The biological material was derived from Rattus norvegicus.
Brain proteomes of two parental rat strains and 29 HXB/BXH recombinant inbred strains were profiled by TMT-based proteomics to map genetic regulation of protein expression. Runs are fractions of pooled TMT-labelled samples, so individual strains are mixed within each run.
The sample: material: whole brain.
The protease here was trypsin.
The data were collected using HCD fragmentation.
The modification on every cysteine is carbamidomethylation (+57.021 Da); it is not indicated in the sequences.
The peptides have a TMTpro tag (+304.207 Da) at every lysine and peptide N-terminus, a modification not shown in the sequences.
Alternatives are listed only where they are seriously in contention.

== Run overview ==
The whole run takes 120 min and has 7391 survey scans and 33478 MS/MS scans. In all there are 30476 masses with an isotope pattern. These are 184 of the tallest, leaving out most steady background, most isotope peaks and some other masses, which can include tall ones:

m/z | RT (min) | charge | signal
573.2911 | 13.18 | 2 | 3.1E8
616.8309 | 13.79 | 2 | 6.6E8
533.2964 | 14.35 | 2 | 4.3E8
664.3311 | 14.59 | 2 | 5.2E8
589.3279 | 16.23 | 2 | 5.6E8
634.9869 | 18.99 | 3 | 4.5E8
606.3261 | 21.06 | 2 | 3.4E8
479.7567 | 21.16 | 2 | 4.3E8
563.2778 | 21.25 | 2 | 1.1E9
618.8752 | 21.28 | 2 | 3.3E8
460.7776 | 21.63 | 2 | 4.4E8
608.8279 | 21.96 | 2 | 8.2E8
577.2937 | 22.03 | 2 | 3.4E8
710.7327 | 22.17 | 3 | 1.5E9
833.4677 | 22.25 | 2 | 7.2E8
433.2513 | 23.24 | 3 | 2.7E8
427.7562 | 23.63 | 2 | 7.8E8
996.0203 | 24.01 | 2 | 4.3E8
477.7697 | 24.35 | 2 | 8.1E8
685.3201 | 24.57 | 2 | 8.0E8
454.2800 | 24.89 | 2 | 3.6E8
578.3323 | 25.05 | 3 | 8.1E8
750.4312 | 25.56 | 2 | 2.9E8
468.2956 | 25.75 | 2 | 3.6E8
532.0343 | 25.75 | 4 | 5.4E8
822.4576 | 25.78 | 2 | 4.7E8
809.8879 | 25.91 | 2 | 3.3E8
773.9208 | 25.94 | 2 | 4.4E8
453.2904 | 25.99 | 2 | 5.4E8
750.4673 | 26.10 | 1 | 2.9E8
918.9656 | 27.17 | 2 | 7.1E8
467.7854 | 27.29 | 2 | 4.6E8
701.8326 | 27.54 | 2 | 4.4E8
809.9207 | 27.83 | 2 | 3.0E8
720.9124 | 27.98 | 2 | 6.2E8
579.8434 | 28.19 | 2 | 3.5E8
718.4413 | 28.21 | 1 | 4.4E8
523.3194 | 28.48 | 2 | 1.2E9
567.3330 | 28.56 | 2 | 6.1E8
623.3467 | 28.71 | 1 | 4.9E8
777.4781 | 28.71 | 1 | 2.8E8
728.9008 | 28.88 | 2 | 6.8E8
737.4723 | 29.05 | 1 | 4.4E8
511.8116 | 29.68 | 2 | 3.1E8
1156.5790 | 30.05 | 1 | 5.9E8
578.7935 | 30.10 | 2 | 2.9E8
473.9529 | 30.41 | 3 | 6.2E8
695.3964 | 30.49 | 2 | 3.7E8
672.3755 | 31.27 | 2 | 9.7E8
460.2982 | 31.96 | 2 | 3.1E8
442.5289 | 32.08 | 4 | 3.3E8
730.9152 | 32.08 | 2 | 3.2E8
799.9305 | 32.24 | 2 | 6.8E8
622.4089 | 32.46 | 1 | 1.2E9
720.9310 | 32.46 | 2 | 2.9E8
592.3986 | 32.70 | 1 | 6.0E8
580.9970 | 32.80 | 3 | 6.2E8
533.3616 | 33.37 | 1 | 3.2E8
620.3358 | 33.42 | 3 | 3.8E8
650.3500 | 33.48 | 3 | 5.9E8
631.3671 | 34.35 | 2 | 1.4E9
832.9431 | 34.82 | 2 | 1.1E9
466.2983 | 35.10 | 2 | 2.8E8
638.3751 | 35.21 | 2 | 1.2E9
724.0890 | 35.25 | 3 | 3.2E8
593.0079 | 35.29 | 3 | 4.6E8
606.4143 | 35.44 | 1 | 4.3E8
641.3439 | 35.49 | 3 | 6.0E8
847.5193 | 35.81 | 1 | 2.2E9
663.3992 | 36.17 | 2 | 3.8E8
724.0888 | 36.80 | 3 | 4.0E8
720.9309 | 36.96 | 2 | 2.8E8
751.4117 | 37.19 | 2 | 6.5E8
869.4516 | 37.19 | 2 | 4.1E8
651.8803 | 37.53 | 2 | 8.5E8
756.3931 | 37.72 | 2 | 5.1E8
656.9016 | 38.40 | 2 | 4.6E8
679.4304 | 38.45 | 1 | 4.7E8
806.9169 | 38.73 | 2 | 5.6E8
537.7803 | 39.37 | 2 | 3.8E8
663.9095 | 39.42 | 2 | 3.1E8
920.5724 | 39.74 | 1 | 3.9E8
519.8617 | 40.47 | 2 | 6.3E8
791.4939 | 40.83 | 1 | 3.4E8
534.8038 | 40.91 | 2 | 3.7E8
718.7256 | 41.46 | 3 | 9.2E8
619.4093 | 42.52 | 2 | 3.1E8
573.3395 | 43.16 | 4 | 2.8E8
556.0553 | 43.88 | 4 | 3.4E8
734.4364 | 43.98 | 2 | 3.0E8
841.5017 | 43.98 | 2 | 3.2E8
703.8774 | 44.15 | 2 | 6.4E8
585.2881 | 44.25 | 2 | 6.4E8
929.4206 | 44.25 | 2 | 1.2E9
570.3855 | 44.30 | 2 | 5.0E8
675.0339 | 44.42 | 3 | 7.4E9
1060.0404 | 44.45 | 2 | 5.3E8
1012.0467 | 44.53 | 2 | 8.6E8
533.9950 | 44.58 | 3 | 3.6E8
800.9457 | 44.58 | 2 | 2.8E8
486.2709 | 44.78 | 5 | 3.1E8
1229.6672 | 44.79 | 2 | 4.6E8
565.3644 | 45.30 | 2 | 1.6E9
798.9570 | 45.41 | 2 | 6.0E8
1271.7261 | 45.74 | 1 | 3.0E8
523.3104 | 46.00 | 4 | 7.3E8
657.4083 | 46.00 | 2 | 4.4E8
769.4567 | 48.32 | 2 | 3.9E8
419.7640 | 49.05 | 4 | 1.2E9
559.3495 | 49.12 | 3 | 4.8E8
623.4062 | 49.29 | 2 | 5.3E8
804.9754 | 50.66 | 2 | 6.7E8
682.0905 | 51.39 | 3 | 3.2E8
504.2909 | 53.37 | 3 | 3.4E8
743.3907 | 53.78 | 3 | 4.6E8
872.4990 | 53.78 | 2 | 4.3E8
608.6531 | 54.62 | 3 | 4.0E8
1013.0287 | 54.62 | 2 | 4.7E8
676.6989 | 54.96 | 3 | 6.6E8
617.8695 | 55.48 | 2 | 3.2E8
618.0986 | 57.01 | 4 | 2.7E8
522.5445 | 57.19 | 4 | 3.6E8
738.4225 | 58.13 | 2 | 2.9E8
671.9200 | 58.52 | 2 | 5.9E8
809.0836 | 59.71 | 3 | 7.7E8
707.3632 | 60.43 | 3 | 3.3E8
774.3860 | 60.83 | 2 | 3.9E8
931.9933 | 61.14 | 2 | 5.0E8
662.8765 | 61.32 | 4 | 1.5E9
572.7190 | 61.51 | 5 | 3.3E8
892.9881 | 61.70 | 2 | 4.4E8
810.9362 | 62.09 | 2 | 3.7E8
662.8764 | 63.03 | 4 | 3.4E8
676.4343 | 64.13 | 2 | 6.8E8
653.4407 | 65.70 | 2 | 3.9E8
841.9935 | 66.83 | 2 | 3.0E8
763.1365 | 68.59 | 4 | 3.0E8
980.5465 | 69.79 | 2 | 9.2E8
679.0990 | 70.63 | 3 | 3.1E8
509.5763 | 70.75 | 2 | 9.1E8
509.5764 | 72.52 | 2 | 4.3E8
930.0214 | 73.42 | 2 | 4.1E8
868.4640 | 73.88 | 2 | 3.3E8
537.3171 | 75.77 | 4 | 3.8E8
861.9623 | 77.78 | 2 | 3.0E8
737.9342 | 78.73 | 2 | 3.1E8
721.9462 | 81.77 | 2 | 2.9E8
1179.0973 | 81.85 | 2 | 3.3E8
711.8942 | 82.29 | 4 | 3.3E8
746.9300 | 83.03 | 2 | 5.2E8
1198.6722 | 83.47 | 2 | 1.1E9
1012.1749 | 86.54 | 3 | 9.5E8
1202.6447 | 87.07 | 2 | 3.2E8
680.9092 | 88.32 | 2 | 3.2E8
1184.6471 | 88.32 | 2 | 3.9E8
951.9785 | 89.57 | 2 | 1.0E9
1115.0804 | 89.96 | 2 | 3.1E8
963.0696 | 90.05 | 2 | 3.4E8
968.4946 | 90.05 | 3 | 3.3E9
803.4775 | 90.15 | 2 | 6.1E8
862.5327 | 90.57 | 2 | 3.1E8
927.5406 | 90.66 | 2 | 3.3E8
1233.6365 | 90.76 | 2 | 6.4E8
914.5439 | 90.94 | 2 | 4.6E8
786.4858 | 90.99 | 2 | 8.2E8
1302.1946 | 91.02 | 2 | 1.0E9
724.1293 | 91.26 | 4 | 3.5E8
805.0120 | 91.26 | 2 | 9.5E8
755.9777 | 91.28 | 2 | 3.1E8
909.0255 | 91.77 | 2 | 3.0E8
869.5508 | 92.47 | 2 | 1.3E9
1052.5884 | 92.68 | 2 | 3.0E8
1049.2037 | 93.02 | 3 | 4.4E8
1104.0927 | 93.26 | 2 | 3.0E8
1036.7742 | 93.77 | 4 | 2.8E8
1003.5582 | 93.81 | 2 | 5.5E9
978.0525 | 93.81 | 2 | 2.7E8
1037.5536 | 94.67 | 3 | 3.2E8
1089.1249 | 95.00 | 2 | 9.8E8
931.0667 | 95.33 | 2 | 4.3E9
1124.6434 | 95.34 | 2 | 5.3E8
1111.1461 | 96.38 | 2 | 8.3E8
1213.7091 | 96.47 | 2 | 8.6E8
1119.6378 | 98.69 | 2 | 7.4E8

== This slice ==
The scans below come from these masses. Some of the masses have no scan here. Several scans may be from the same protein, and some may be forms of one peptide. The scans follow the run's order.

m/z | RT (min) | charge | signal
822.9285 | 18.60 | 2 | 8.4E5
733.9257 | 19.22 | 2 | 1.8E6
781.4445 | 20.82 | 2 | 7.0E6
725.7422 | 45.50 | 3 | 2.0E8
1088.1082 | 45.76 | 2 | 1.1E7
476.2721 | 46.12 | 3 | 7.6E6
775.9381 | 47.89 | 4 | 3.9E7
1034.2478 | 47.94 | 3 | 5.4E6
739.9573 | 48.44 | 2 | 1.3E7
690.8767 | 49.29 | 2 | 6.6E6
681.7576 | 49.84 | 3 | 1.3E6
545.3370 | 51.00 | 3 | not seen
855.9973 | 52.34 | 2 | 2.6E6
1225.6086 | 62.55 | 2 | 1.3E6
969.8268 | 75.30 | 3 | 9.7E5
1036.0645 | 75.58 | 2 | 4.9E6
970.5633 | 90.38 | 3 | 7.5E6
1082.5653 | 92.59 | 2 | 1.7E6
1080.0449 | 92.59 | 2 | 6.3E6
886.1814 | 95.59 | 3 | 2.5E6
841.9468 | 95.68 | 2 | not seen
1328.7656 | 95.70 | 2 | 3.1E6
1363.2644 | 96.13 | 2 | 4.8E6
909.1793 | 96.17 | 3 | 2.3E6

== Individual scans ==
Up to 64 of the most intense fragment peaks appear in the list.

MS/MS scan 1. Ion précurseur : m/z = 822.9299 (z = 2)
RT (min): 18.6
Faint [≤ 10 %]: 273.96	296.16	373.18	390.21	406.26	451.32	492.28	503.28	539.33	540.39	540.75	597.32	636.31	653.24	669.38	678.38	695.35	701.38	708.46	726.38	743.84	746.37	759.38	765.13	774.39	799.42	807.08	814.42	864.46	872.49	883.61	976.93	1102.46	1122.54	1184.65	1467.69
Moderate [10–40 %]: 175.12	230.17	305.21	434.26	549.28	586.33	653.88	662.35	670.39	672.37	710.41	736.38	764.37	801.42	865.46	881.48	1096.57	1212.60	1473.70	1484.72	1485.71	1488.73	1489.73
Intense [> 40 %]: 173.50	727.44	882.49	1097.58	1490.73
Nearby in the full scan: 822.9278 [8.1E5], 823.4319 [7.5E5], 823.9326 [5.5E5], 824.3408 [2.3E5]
Annotation: y1 = 175.12 | int PPT = 296.16 | cleaved tag = 305.21 | y3-NH3 = 373.18 | y3 = 390.21 | a1 = 406.26 | b1 = 434.26 | int PPTPV = 492.28 | b2 = 549.28 | y5 = 586.33 | b3 = 636.31 | a4 = 736.38 | b4-H2O = 746.37 | b4 = 764.37 | y8-NH3 = 864.46 | y8 = 881.48 | y10 = 1096.57
Top hit: EDSQPPTPVSQR (0.99)
Source protein: Double PHD fingers 2 (Dpf2, A0ABK0LDI8)

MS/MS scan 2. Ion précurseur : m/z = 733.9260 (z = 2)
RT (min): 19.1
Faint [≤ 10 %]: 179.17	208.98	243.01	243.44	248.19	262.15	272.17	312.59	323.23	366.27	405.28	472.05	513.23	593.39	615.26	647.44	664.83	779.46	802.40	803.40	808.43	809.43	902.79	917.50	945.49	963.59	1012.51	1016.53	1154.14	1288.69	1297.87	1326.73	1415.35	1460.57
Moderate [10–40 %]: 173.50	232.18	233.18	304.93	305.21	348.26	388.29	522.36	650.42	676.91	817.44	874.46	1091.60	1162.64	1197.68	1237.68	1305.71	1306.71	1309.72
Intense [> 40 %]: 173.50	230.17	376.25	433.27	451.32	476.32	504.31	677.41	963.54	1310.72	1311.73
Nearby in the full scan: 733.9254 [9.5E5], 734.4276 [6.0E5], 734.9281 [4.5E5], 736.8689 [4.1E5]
Annotation: cleaved tag = 305.21 | a1 = 348.26 | b1 = 376.25 | a2 = 405.28 | b2 = 433.27 | y1 = 451.32 | a3 = 476.32 | b3 = 504.31 | int PSEGAA = 513.23 | y2 = 522.36 | y3 = 593.39 | y4 = 650.42 | y5 = 779.46 | b6 = 817.44 | b7 = 874.46 | a8 = 917.50 | b8 = 945.49 | y7 = 963.54 | b9 = 1016.53 | y9 = 1091.60
Top hit: AGAPSEGAAK (0.99)
Source protein: MAP7 domain-containing protein 2 (Map7d2, D4A4L4)

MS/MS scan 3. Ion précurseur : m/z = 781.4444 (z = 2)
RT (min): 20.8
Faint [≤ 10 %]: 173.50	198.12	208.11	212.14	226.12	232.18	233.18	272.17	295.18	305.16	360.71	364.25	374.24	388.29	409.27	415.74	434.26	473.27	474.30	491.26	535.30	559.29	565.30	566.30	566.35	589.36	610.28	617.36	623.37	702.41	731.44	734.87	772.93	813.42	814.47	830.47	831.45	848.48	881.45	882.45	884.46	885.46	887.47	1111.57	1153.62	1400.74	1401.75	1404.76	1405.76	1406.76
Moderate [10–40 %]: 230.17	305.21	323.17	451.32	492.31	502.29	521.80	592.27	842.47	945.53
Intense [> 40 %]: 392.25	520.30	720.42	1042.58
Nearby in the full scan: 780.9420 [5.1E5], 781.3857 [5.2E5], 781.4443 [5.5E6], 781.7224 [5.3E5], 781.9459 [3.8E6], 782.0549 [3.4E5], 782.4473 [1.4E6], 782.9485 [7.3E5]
Annotation: int QP-CO = 198.12 | int QP = 226.12 | cleaved tag = 305.21 | int QPP = 323.17 | y4^2+ = 360.71 | a1 = 364.25 | b1 = 392.25 | y5-H2O^2+ = 415.74 | y1 = 451.32 | y6^2+ = 473.27 | a2 = 492.31 | b2-H2O = 502.29 | b2 = 520.30 | y7^2+ = 521.80 | y2 = 566.35 | a3 = 589.36 | int PPQPGD = 592.27 | b3 = 617.36 | y3 = 623.37 | y4-H2O = 702.41 | y4 = 720.42 | precursor-NH3^2+ = 772.93 | a5 = 814.47 | y5-H2O = 830.47 | y5-NH3 = 831.45 | b5 = 842.47 | y5 = 848.48 | y6 = 945.53 | y7 = 1042.58 | b8 = 1111.57 | y8-NH3 = 1153.62
Top hit: SQPPQPGDK (0.99)
Source protein: Disheveled-associated activator of morphogenesis 1 (Daam1, A0A8I6GM04)

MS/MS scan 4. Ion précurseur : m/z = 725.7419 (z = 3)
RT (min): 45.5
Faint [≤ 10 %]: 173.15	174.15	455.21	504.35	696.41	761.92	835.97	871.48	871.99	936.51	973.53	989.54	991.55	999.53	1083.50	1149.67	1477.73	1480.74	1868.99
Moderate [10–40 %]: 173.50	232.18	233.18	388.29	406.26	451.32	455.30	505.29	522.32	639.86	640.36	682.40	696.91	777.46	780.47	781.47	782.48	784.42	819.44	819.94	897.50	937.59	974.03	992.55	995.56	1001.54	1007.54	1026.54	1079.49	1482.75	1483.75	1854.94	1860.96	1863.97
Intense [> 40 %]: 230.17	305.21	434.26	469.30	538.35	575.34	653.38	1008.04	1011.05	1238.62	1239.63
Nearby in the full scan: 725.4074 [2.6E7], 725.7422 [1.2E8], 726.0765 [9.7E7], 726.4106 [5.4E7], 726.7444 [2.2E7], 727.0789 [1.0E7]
Annotation: cleaved tag = 305.21 | a1 = 406.26 | b1 = 434.26 | y1 = 451.32 | int PDEL = 455.21 | b3^2+ = 469.30 | int AK = 504.35 | b2 = 505.29 | y2 = 538.35 | b5^2+ = 575.34 | b6^2+ = 639.86 | b6^2+ M+1 = 640.36 | y3 = 653.38 | b7^2+ = 696.41 | b8^2+ = 761.92 | y4 = 784.42 | b9^2+ = 819.44 | b9^2+ M+1 = 819.94 | y9^2+ = 835.97 | y10^2+ = 871.48 | y10^2+ M+1 = 871.99 | y5 = 897.50 | b3 = 937.59 | y6 = 1026.54 | b5 = 1149.67 | y8 = 1238.62 | y8 M+1 = 1239.63
Top hit: EAKPDELMDSK (0.99)
Source protein: Vesicle-associated membrane protein-associated protein A (Vapa, Q9Z270)

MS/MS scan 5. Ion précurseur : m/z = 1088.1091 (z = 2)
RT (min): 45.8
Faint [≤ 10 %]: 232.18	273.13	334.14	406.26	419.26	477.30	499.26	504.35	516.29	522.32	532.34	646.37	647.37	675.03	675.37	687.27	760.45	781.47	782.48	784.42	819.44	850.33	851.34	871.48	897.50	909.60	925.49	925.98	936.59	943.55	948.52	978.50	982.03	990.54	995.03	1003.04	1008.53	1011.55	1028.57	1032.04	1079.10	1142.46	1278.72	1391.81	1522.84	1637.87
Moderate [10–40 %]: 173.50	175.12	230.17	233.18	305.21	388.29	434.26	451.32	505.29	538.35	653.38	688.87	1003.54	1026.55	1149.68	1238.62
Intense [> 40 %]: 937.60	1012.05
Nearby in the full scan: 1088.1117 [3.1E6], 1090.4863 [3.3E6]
Same neutral mass as scan 4, at another charge and at about the same time. The peaks in common include scan 4's y1, y2, y3, y4, y5, y6, y8 and y10^2+.
Annotation: cleaved tag = 305.21 | a1 = 406.26 | b1 = 434.26 | y1 = 451.32 | a2 = 477.30 | b2 = 505.29 | y2 = 538.35 | y3 = 653.38 | y4 = 784.42 | b9^2+ = 819.44 | y10^2+ = 871.48 | y5 = 897.50 | a3 = 909.60 | b3 = 937.60 | y6-H2O = 1008.53 | y6 = 1026.55 | precursor-H2O^2+ = 1079.10 | b5 = 1149.68 | y8 = 1238.62 | b6 = 1278.72 | b7 = 1391.81 | b8 = 1522.84 | b9 = 1637.87
Top hit: EAKPDELMDSK (0.99)
Source protein: Vesicle-associated membrane protein-associated protein A (Vapa, Q9Z270)

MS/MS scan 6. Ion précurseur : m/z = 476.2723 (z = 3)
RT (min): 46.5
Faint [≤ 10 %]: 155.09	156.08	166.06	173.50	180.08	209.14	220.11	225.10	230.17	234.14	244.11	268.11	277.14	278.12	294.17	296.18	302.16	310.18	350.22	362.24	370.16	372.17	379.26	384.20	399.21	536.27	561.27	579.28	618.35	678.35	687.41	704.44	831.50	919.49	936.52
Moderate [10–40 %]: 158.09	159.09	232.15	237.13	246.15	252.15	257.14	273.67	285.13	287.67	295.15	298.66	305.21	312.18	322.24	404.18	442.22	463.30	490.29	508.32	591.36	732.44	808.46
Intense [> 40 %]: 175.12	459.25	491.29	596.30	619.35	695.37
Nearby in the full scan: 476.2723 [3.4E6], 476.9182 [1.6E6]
Annotation: y1-NH3 = 158.09 | W immonium = 159.09 | y1 = 175.12 | int VH-CO = 209.14 | int VH = 237.13 | int HF-CO = 257.14 | int HF = 285.13 | y2-H2O = 294.17 | y2-NH3 = 295.15 | y4^2+ = 298.66 | cleaved tag = 305.21 | y2 = 312.18 | int IVH = 350.22 | int VHF = 384.20 | y3-NH3 = 442.22 | y3 = 459.25 | a1 = 463.30 | b1 = 491.29 | y4-NH3 = 579.28 | a2 = 591.36 | y4 = 596.30 | b2 = 619.35 | y5-NH3 = 678.35 | y5 = 695.37 | a3 = 704.44 | b3 = 732.44 | y6 = 808.46 | b4 = 831.50 | y7-NH3 = 919.49 | y7 = 936.52
Top hit: WQIVHFHR (0.99)
Source protein: Calcium/calmodulin-dependent protein kinase type II subunit alpha (Camk2a, P11275)

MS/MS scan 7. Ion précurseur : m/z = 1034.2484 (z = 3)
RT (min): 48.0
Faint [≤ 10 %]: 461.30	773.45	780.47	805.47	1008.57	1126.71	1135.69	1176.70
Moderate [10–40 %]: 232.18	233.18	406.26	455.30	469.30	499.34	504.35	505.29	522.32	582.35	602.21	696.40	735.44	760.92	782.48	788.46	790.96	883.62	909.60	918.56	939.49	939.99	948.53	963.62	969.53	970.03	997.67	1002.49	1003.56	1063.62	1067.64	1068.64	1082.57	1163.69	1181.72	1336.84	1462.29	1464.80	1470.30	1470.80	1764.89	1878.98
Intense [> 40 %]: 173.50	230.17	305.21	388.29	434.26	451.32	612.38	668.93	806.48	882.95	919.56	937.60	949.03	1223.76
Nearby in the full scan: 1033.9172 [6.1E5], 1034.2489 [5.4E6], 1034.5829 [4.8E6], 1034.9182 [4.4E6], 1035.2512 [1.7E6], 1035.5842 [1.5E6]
Annotation: cleaved tag = 305.21 | a1 = 406.26 | b1 = 434.26 | y1 = 451.32 | b3^2+ = 469.30 | y3^2+ = 499.34 | int AK = 504.35 | b2 = 505.29 | b5^2+ = 582.35 | int PMEED = 602.21 | y5^2+ = 612.38 | y6^2+ = 668.93 | b7^2+ = 696.40 | b8^2+ = 760.92 | int PENK = 773.45 | y8^2+ = 790.96 | b10^2+ = 882.95 | y2 = 883.62 | a3 = 909.60 | b3 = 937.60 | b11^2+ = 939.49 | b11^2+ M+1 = 939.99 | y11^2+ = 969.53 | y11^2+ M+1 = 970.03 | y3 = 997.67 | y13^2+ = 1082.57 | y4 = 1126.71 | a5 = 1135.69 | b5 = 1163.69 | y5 = 1223.76 | y6 = 1336.84 | b10 = 1764.89
Top hit: EAKPEPMEEDLPENKK (0.99)
Source protein: Stress-induced-phosphoprotein 1 (Stip1, O35814)

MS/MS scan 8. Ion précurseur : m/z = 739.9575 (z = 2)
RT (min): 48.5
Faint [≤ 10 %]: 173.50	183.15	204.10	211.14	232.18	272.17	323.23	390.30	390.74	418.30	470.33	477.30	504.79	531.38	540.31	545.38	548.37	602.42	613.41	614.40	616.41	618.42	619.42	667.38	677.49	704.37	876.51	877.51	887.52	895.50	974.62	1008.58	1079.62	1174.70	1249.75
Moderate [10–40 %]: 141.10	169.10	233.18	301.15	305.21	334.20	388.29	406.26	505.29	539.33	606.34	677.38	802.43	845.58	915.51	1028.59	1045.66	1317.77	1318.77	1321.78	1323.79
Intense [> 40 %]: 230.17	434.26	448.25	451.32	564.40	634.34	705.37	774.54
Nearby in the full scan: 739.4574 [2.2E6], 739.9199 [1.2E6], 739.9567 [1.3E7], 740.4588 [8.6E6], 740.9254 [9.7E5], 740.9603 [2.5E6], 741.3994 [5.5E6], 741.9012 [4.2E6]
Annotation: int AP-CO = 141.10 | int AP = 169.10 | int PI-CO = 183.15 | int PI = 211.14 | cleaved tag = 305.21 | a1 = 406.26 | b1 = 434.26 | y1 = 451.32 | a2 = 477.30 | b2 = 505.29 | y2 = 564.40 | a3 = 606.34 | b3 = 634.34 | a4 = 677.38 | y3 = 677.49 | b4 = 705.37 | y4 = 774.54 | b5 = 802.43 | y5 = 845.58 | a6 = 887.52 | b6 = 915.51 | y6 = 974.62 | b7 = 1028.59 | y7 = 1045.66
Top hit: EAEAPILK (0.99)
Source protein: Apoptotic chromatin condensation inducer in the nucleus (Acin1, E9PST5)

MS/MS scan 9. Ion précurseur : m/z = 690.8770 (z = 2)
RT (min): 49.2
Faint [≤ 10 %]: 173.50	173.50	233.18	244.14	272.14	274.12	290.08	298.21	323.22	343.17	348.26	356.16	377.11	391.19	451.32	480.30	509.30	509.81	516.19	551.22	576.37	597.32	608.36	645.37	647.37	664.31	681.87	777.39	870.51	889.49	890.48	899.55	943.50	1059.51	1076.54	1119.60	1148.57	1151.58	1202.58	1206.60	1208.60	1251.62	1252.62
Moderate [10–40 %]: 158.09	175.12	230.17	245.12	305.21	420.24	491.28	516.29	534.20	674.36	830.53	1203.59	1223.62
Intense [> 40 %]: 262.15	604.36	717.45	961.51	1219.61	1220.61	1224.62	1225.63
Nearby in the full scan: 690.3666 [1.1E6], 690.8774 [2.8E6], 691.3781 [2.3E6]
Annotation: y1-NH3 = 158.09 | y1 = 175.12 | y2-H2O = 244.14 | y2-NH3 = 245.12 | y2 = 262.15 | int LC = 274.12 | int CE = 290.08 | int ALL = 298.21 | cleaved tag = 305.21 | int CES = 377.11 | y3 = 391.19 | b1 = 420.24 | b2 = 491.28 | y4-NH3 = 534.20 | y4 = 551.22 | a3 = 576.37 | b3 = 604.36 | y5 = 664.31 | precursor-H2O^2+ = 681.87 | b4 = 717.45 | y6 = 777.39 | b5 = 830.53 | y7 = 890.48 | y8-H2O = 943.50 | y8 = 961.51 | b7 = 1119.60
Top hit: DALLLCESR (0.99)
Source protein: C-type mannose receptor 2 (Mrc2, Q4TU93)

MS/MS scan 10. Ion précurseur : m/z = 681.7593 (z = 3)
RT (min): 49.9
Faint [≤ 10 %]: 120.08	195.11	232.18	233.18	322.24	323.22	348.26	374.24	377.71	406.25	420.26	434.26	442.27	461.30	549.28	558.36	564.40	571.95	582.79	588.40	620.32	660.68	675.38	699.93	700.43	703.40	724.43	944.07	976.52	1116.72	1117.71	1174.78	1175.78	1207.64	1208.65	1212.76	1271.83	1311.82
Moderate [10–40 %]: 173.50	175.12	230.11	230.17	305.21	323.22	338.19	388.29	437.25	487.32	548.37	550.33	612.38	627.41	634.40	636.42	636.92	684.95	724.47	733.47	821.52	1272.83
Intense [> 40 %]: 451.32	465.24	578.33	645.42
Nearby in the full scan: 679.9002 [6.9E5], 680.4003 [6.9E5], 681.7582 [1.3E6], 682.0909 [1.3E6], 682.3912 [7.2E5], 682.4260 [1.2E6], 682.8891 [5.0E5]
Annotation: int PP = 195.11 | cleaved tag = 305.21 | y3^2+ = 323.22 | a1 = 437.25 | y1 = 451.32 | b1 = 465.24 | y2 = 548.37 | a2 = 550.33 | b2 = 578.33 | y3-H2O = 627.41 | y6^2+ = 636.42 | y6^2+ M+1 = 636.92 | y3 = 645.42 | b3 = 675.38 | y7^2+ = 684.95 | b7^2+ = 699.93 | b7^2+ M+1 = 700.43 | int PPPK = 724.47 | y8^2+ = 733.47 | int PPPPK = 821.52 | y5 = 1174.78 | y5 M+1 = 1175.78 | y6 = 1271.83 | y6 M+1 = 1272.83
Top hit: CLPPPPKPPK (0.99)
Source protein: Large ribosomal subunit protein uL10m (Mrpl10, P0C2C4)

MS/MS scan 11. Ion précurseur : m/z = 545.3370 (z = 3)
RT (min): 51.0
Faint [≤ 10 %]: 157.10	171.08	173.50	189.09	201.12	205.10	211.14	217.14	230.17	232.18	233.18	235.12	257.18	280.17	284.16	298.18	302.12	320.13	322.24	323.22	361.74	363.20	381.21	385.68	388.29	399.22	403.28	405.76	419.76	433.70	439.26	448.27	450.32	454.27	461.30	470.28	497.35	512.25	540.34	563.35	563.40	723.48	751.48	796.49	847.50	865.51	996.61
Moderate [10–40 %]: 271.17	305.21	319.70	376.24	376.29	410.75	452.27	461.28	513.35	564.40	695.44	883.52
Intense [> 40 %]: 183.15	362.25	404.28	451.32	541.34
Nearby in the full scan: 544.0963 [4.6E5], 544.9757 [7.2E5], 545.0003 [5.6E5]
Annotation: int ST-H2O = 171.08 | int PI-CO = 183.15 | int ST = 189.09 | int IS = 201.12 | int PI = 211.14 | int HP = 235.12 | b2^2+ = 271.17 | int PIS-H2O = 280.17 | int PIS = 298.18 | int STM-H2O = 302.12 | cleaved tag = 305.21 | b3^2+ = 319.70 | int STM = 320.13 | b4^2+ = 376.24 | a1 = 376.29 | int PIST = 399.22 | b1 = 404.28 | b5-H2O^2+ = 410.75 | b5^2+ = 419.76 | y1 = 451.32 | b6-H2O^2+ = 461.28 | b6^2+ = 470.28 | a2 = 513.35 | b2 = 541.34 | y2 = 564.40 | y3 = 695.44 | a4 = 723.48 | b4 = 751.48 | y4 = 796.49 | y5-H2O = 865.51 | y5 = 883.52 | y6 = 996.61
Top hit: VHPISTMIK (0.99)
Source protein: L-lactate dehydrogenase A chain (Ldha, P04642)

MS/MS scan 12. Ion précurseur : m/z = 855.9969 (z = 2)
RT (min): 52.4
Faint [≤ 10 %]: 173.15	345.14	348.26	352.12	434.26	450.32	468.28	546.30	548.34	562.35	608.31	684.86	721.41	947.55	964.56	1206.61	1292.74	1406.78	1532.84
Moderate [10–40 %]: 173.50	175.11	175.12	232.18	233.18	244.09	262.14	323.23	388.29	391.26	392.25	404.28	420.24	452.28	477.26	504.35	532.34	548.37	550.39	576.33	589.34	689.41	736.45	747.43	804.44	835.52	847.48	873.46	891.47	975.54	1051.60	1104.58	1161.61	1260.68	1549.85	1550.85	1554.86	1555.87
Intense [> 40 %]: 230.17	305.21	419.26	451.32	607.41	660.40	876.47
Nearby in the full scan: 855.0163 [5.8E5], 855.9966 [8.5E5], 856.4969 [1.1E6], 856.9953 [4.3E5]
Annotation: cleaved tag = 305.21 | int QSE = 345.14 | a1 = 391.26 | b1 = 419.26 | y1 = 451.32 | a2 = 504.35 | b2 = 532.34 | y2 = 550.39 | y3 = 607.41 | b3 = 660.40 | y4 = 736.45 | b4 = 747.43 | y5 = 835.52 | precursor-NH3^2+ = 847.48 | b5 = 876.47 | a6 = 947.55 | y6 = 964.56 | b6 = 975.54 | y7 = 1051.60 | b7 = 1104.58 | b8 = 1161.61 | b9 = 1260.68 | y9 = 1292.74
Top hit: NLQSEVEGVK (0.99)
Source protein: Vesicle-associated membrane protein 8 (Vamp8, Q9WUF4)

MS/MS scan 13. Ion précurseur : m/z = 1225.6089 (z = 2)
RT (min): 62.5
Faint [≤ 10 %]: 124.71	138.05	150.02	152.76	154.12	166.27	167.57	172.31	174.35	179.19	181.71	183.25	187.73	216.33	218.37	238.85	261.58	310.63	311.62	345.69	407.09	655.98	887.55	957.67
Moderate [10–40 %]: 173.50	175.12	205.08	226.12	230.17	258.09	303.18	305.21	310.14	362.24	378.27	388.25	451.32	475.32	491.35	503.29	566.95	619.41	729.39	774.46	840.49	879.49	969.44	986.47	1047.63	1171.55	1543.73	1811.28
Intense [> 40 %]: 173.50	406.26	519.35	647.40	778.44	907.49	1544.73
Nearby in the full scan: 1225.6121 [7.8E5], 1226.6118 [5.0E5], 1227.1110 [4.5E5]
Annotation: y1 = 175.12 | int PQ = 226.12 | int PC = 258.09 | y2 = 303.18 | cleaved tag = 305.21 | a1 = 378.27 | b1 = 406.26 | a2 = 491.35 | y4 = 503.29 | b2 = 519.35 | a3 = 619.41 | b3 = 647.40 | y6 = 729.39 | b4 = 778.44 | a5 = 879.49 | b5 = 907.49 | y8-NH3 = 969.44 | y8 = 986.47 | y11 = 1171.55 | y14 = 1543.73 | y14 M+1 = 1544.73
Top hit: TIQMEPQFGGAPCPETVQR (0.99)
Source protein: Spondin-1 (Spon1, P35446)

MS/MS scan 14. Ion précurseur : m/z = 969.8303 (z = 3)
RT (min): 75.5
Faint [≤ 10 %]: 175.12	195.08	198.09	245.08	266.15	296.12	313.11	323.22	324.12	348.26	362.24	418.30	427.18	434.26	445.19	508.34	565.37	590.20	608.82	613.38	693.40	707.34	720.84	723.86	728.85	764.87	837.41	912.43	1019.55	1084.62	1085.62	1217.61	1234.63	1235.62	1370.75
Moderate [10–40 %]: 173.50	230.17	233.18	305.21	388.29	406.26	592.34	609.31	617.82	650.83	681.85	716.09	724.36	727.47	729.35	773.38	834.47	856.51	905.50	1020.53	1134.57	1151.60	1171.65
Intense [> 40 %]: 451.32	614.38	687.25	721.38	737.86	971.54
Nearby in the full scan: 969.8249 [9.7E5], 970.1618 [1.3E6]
Annotation: int DE = 245.08 | cleaved tag = 305.21 | b1 = 406.26 | int SIDE = 445.19 | y1 = 451.32 | b2 = 592.34 | y2 = 614.38 | b3 = 721.38 | y3 = 727.47 | b4 = 834.47 | y4 = 856.51 | b5 = 905.50 | y5 = 971.54 | b6 = 1019.55 | y6 = 1084.62 | y6 M+1 = 1085.62 | y7 = 1171.65 | y9 = 1370.75
Top hit: TWELANNM[+15.9949]QEAQSIDEIYK (0.99)
Source protein: COP9 signalosome complex subunit 5 (Cops5, F7EUU4)

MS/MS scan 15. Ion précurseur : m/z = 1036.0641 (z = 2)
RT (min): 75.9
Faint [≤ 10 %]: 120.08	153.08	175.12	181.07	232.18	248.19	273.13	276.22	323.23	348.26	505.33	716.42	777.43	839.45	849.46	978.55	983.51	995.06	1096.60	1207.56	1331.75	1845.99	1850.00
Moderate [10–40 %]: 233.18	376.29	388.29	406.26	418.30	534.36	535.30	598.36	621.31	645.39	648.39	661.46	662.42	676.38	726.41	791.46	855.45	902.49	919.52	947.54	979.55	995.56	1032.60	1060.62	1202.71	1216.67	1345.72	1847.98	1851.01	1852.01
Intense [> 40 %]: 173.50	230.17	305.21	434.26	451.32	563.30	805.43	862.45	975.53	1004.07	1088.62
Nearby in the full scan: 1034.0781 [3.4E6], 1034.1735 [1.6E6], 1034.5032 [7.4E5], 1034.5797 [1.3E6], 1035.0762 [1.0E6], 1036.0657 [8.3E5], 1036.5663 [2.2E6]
Annotation: cleaved tag = 305.21 | a1 = 406.26 | b1 = 434.26 | y1 = 451.32 | y2-CH4SO = 534.36 | a2 = 535.30 | b2 = 563.30 | y2 = 598.36 | a3 = 648.39 | y3-CH4SO = 662.42 | b3 = 676.38 | y3 = 726.41 | a4 = 777.43 | y4-CH4SO = 791.46 | b4 = 805.43 | y4 = 855.45 | b5 = 862.45 | y5-CH4SO = 919.52 | a6 = 947.54 | b6 = 975.53 | y5 = 983.51 | precursor-CH4SO^2+ = 1004.07 | y6-CH4SO = 1032.60 | a7 = 1060.62 | b7 = 1088.62 | y6 = 1096.60 | y8-CH4SO = 1202.71 | b8 = 1216.67 | y9-CH4SO = 1331.75 | b9 = 1345.72
Top hit: EELEGLIQEQM[+15.9949]K (0.99)
Source protein: Beta-adducin (Add2, Q05764)

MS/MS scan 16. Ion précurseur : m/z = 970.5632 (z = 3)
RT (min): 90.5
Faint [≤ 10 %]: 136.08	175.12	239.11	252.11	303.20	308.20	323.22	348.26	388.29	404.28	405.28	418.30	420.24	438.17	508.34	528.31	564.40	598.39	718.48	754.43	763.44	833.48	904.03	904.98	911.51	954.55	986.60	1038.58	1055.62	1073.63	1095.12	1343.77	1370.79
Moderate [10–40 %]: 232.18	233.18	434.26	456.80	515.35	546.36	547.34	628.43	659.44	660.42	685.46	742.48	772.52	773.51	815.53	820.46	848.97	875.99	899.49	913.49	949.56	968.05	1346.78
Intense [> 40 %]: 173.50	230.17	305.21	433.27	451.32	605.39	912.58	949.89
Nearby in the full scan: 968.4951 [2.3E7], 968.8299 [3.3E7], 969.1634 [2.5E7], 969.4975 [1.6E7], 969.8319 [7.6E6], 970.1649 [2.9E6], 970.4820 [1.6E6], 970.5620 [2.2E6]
Annotation: y3^2+ = 303.20 | cleaved tag = 305.21 | int LPP = 308.20 | a1 = 405.28 | b1 = 433.27 | y1 = 451.32 | y6^2+ = 456.80 | y2 = 508.34 | b2 = 546.36 | y3 = 605.39 | b3 = 659.44 | y4 = 718.48 | b4 = 772.52 | y5 = 815.53 | y6 = 912.58
Top hit: QILLGPNTGLSGGM[+15.9949]PGALPPLPGK (0.90)
Source protein: Mitochondrial import receptor subunit TOM22 homolog (Tomm22, Q75Q41)

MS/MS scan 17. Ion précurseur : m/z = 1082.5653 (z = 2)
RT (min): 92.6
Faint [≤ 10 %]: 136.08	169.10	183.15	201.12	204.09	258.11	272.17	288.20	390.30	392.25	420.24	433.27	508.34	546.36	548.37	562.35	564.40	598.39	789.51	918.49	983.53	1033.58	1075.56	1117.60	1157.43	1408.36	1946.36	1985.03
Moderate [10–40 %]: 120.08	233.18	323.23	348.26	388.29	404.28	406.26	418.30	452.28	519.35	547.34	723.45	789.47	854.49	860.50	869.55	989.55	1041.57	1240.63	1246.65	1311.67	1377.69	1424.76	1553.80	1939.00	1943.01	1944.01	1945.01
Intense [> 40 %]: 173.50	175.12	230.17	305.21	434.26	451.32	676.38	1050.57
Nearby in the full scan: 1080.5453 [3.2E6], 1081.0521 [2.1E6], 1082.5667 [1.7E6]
Annotation: y1 = 175.12 | y2 = 288.20 | cleaved tag = 305.21 | a1 = 406.26 | b1 = 434.26 | a2 = 519.35 | b2 = 547.34 | b3 = 676.38 | y7-CH4SO = 723.45 | b4 = 789.47 | y8-CH4SO = 854.49 | b5 = 860.50 | y8 = 918.49 | y9-CH4SO = 983.53 | b6 = 989.55 | precursor-CH4SO^2+ = 1050.57 | b7 = 1117.60 | y11-CH4SO = 1240.63 | b8 = 1246.65 | y12-CH4SO = 1311.67 | b9 = 1377.69 | y13-CH4SO = 1424.76 | y14-CH4SO = 1553.80
Top hit: EIEIAEQEMPALM[+15.9949]ALR (0.95); or EIEIAEQEM[+15.9949]PALMALR (0.05)
Source protein: a variant or close relative of S-adenosylhomocysteine hydrolase-like protein 1 (Ahcyl1, B5DFN2)

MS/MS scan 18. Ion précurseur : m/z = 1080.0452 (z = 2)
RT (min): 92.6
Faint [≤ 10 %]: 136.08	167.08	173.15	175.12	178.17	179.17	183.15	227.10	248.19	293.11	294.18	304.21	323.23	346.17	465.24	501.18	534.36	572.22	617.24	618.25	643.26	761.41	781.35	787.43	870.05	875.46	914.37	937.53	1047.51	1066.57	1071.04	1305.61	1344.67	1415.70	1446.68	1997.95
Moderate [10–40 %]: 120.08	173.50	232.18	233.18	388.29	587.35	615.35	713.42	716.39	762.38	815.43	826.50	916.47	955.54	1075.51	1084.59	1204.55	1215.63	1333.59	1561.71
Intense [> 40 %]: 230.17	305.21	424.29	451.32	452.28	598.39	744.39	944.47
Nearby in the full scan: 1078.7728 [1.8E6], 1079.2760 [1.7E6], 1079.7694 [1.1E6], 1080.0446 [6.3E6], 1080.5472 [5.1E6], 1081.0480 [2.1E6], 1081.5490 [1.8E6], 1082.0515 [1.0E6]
Annotation: F immonium = 120.08 | Y immonium = 136.08 | int YE = 293.11 | cleaved tag = 305.21 | a1 = 424.29 | y1 = 451.32 | b1 = 452.28 | a2 = 587.35 | y2 = 598.39 | b2 = 615.35 | y3 = 713.42 | a3 = 716.39 | b3 = 744.39 | a4 = 787.43 | b4 = 815.43 | y4 = 826.50 | a5 = 916.47 | y5-H2O = 937.53 | b5 = 944.47 | y5 = 955.54 | a6 = 1047.51 | y6-H2O = 1066.57 | precursor-H2O^2+ = 1071.04 | b6 = 1075.51 | y6 = 1084.59 | b7 = 1204.55 | y7 = 1215.63 | a8 = 1305.61 | b8 = 1333.59 | y8 = 1344.67 | y9 = 1415.70 | b9 = 1446.68 | b10 = 1561.71
Top hit: FYEAEMEELDFK (0.99)
Source protein: Serpin B6 (Serpinb6a, A0ABK0LM84)

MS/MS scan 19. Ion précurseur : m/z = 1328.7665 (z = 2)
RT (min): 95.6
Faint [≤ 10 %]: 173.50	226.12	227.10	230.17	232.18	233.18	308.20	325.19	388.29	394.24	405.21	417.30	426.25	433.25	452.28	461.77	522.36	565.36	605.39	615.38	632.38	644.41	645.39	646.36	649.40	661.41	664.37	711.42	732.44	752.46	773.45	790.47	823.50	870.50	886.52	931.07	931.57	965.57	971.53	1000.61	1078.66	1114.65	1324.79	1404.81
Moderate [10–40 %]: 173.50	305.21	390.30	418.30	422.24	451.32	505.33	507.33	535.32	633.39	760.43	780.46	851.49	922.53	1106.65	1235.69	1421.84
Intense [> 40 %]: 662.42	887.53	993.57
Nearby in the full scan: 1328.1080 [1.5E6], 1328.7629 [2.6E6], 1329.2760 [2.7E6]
Annotation: int PQ = 226.12 | int EP = 227.10 | cleaved tag = 305.21 | int PPL = 308.20 | int PLN = 325.19 | a1 = 390.30 | b1 = 418.30 | int PPLN = 422.24 | y1 = 451.32 | b2 = 505.33 | int PPLNL = 535.32 | y2 = 565.36 | a3 = 605.39 | b3-H2O = 615.38 | int PPLNLP = 632.38 | b3 = 633.39 | y3-H2O = 644.41 | y3-NH3 = 645.39 | y3 = 662.42 | y10^2+ = 711.42 | a4 = 752.46 | y4-NH3 = 773.45 | b4 = 780.46 | y4 = 790.47 | a5 = 823.50 | b5 = 851.49 | y5-NH3 = 870.50 | y5 = 887.53 | b6 = 922.53 | a7 = 965.57 | b7 = 993.57 | y6 = 1000.61 | a8 = 1078.66 | b8 = 1106.65 | y7 = 1114.65 | b9 = 1235.69 | y9 = 1324.79 | y10-NH3 = 1404.81 | y10 = 1421.84
Top hit: LSQFAAALEPPLNLPQPNK (0.99)
Source protein: Sodium channel protein type 1 subunit alpha (Scn1a, P04774)

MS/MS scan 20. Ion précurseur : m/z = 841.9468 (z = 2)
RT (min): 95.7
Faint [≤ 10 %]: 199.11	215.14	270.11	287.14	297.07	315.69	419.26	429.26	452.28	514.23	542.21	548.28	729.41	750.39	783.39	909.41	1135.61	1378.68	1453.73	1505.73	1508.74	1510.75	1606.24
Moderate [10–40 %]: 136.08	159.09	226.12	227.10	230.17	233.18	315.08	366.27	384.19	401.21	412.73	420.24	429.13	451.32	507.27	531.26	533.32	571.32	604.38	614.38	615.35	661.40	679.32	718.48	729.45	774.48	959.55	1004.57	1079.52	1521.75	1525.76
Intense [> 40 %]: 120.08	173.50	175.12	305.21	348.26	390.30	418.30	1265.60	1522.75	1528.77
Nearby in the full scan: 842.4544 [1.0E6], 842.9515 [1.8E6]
Annotation: F immonium = 120.08 | W immonium = 159.09 | y1 = 175.12 | int PE-CO = 199.11 | int LT = 215.14 | int PE = 227.10 | y2-NH3 = 287.14 | cleaved tag = 305.21 | y3-NH3 = 384.19 | a1 = 390.30 | y3 = 401.21 | b1 = 418.30 | y4-NH3 = 531.26 | y4 = 548.28 | b2 = 604.38 | b3 = 661.40 | y5 = 679.32 | b4 = 774.48 | y7 = 909.41 | b6 = 1004.57 | y9 = 1079.52 | b7 = 1135.61 | y10 = 1265.60
Top hit: LWGLTEMFPER (0.99)
Source protein: Mitochondrial import receptor subunit TOM22 homolog (Tomm22, Q75Q41)

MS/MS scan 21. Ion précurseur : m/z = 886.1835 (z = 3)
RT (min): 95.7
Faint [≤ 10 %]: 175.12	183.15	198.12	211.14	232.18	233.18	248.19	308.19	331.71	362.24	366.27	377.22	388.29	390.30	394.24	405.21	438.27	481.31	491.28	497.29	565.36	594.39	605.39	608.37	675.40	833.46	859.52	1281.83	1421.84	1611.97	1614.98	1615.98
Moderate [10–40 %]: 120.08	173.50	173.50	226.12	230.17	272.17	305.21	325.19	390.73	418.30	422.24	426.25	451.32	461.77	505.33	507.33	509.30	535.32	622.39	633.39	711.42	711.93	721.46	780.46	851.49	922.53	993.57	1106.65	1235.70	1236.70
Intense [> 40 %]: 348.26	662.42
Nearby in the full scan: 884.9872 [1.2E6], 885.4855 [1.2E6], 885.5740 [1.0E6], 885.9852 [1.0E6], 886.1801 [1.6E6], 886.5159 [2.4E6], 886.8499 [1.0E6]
The same neutral mass as scan 19, at another charge and at about the same time. Shared peaks include scan 19's b7, b8, b9, y1, y2, y3, y10 and y10^2+.
Annotation: F immonium = 120.08 | cleaved tag = 305.21 | int PPL = 308.19 | int PLN = 325.19 | y3^2+ = 331.71 | a1 = 390.30 | b1 = 418.30 | int PPLN = 422.24 | int PLNL = 438.27 | y1 = 451.32 | b2 = 505.33 | int PPLNL = 535.32 | y2 = 565.36 | a3 = 605.39 | b3 = 633.39 | y3 = 662.42 | y10^2+ = 711.42 | b4 = 780.46 | b5 = 851.49 | b6 = 922.53 | b7 = 993.57 | b8 = 1106.65 | b9 = 1235.70 | y10 = 1421.84
Top hit: LSQFAAALEPPLNLPQPNK (0.99)
Source protein: Sodium channel protein type 1 subunit alpha (Scn1a, P04774)

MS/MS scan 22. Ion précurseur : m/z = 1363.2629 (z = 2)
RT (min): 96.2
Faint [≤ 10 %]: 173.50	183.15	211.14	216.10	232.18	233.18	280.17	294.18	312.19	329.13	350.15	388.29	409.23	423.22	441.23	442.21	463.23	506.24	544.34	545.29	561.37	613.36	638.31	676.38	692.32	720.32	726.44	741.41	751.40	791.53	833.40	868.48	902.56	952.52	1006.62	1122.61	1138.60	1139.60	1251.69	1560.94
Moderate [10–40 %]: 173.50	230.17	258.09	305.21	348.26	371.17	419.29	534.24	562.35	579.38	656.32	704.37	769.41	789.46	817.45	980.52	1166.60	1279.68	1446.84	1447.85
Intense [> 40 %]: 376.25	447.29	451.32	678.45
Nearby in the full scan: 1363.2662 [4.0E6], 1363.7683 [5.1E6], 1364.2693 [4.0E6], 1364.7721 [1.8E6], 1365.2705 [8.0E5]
Annotation: int LP-CO = 183.15 | int LP = 211.14 | int SQ = 216.10 | int PC = 258.09 | int PLT-H2O = 294.18 | cleaved tag = 305.21 | int PLT = 312.19 | int APC = 329.13 | a1 = 348.26 | int YW = 350.15 | int PCI = 371.17 | b1 = 376.25 | a2 = 419.29 | int PLTE = 441.23 | int APCI = 442.21 | b2 = 447.29 | y1 = 451.32 | int IYW = 463.23 | int PCIY = 534.24 | b3 = 544.34 | y2-H2O = 561.37 | y2-NH3 = 562.35 | y2 = 579.38 | int PLTESQ = 656.32 | a4 = 676.38 | y3 = 678.45 | b4 = 704.37 | int PCIYW = 720.32 | a5 = 789.46 | y4 = 791.53 | b5 = 817.45 | int PCIYWL = 833.40 | y5-NH3 = 902.56 | a6 = 952.52 | b6 = 980.52 | y6 = 1006.62 | a7 = 1138.60 | a7 M+1 = 1139.60 | b7 = 1166.60 | a8 = 1251.69 | b8 = 1279.68 | y10 = 1446.84 | y10 M+1 = 1447.85
Top hit: AAPCIYWLPLTESQIVQK (0.99)
Source protein: Apoptotic chromatin condensation inducer in the nucleus (Acin1, E9PST5)

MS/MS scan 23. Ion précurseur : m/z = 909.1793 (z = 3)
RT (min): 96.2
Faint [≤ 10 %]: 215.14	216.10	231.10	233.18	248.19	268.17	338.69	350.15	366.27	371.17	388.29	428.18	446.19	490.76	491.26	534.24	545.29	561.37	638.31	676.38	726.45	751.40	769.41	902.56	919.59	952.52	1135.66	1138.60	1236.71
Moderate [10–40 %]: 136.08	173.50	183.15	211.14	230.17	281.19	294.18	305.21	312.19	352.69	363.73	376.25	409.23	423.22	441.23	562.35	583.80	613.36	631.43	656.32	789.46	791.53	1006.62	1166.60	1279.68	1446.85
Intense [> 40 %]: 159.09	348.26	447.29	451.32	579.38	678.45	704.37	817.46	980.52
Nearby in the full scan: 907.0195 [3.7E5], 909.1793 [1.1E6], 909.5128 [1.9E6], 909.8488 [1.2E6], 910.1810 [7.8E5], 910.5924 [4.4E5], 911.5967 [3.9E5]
Same neutral mass as scan 22, in a different charge state and at about the same time. The peaks in common include scan 22's b7, b8, y1, y2, y3, y4, y6 and y10.
Annotation: Y immonium = 136.08 | W immonium = 159.09 | int LP-CO = 183.15 | int LP = 211.14 | int LT = 215.14 | int SQ = 216.10 | int TE = 231.10 | int PLT-H2O = 294.18 | cleaved tag = 305.21 | int PLT = 312.19 | a1 = 348.26 | int YW = 350.15 | int PCI = 371.17 | b1 = 376.25 | int PLTE = 441.23 | int TESQ = 446.19 | b2 = 447.29 | y1 = 451.32 | int PCIY = 534.24 | y2-H2O = 561.37 | y2-NH3 = 562.35 | y2 = 579.38 | int PLTESQ = 656.32 | a4 = 676.38 | y3 = 678.45 | b4 = 704.37 | a5 = 789.46 | y4 = 791.53 | b5 = 817.46 | y5-NH3 = 902.56 | y5 = 919.59 | a6 = 952.52 | b6 = 980.52 | y6 = 1006.62 | y7 = 1135.66 | a7 = 1138.60 | b7 = 1166.60 | y8 = 1236.71 | b8 = 1279.68 | y10 = 1446.85
Top hit: AAPCIYWLPLTESQIVQK (0.99)
Source protein: Apoptotic chromatin condensation inducer in the nucleus (Acin1, E9PST5)

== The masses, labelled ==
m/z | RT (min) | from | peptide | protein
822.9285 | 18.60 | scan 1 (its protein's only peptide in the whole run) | EDSQPPTPVSQR | Dpf2 (rests on one peptide)
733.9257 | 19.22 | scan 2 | AGAPSEGAAK | Map7d2
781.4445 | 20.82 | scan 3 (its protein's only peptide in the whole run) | SQPPQPGDK | Daam1 (rests on one peptide)
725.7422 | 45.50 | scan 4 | EAKPDELMDSK | Vapa
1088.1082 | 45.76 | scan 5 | EAKPDELMDSK | Vapa
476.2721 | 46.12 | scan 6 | WQIVHFHR | Camk2a
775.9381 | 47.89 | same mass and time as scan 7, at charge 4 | EAKPEPMEEDLPENKK | Stip1
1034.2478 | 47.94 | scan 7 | EAKPEPMEEDLPENKK | Stip1
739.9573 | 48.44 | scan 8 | EAEAPILK | Acin1
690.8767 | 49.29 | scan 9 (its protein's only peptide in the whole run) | DALLLCESR | Mrc2 (rests on one peptide)
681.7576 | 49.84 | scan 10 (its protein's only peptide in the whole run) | CLPPPPKPPK | Mrpl10 (rests on one peptide)
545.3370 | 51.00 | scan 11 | VHPISTMIK | Ldha
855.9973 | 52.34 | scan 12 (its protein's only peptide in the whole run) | NLQSEVEGVK | Vamp8 (rests on one peptide)
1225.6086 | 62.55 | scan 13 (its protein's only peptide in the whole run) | TIQMEPQFGGAPCPETVQR | Spon1 (rests on one peptide)
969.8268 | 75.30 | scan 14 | TWELANNM[+15.9949]QEAQSIDEIYK | Cops5
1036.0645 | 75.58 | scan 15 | EELEGLIQEQM[+15.9949]K | Add2
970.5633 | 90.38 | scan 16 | QILLGPNTGLSGGM[+15.9949]PGALPPLPGK | Tomm22
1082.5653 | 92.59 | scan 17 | EIEIAEQEMPALM[+15.9949]ALR (site uncertain) | a variant or close relative of Ahcyl1
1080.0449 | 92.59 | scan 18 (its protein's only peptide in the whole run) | FYEAEMEELDFK | Serpinb6a (rests on one peptide)
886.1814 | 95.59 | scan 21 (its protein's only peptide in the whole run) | LSQFAAALEPPLNLPQPNK | Scn1a (rests on one peptide)
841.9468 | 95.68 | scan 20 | LWGLTEMFPER | Tomm22
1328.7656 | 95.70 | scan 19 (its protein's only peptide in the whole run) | LSQFAAALEPPLNLPQPNK | Scn1a (rests on one peptide)
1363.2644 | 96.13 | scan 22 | AAPCIYWLPLTESQIVQK | Acin1
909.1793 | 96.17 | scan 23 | AAPCIYWLPLTESQIVQK | Acin1

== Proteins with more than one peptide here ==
- Scans 8, 22 and 23: 2 peptides of Apoptotic chromatin condensation inducer in the nucleus (Acin1, E9PST5). These scans cover residues 295-302 and 1220-1237 of its 1339 residues.
- Scans 16 and 20: 2 peptides of Mitochondrial import receptor subunit TOM22 homolog (Tomm22, Q75Q41). These scans cover residues 48-58 and 118-141 of its 142 residues.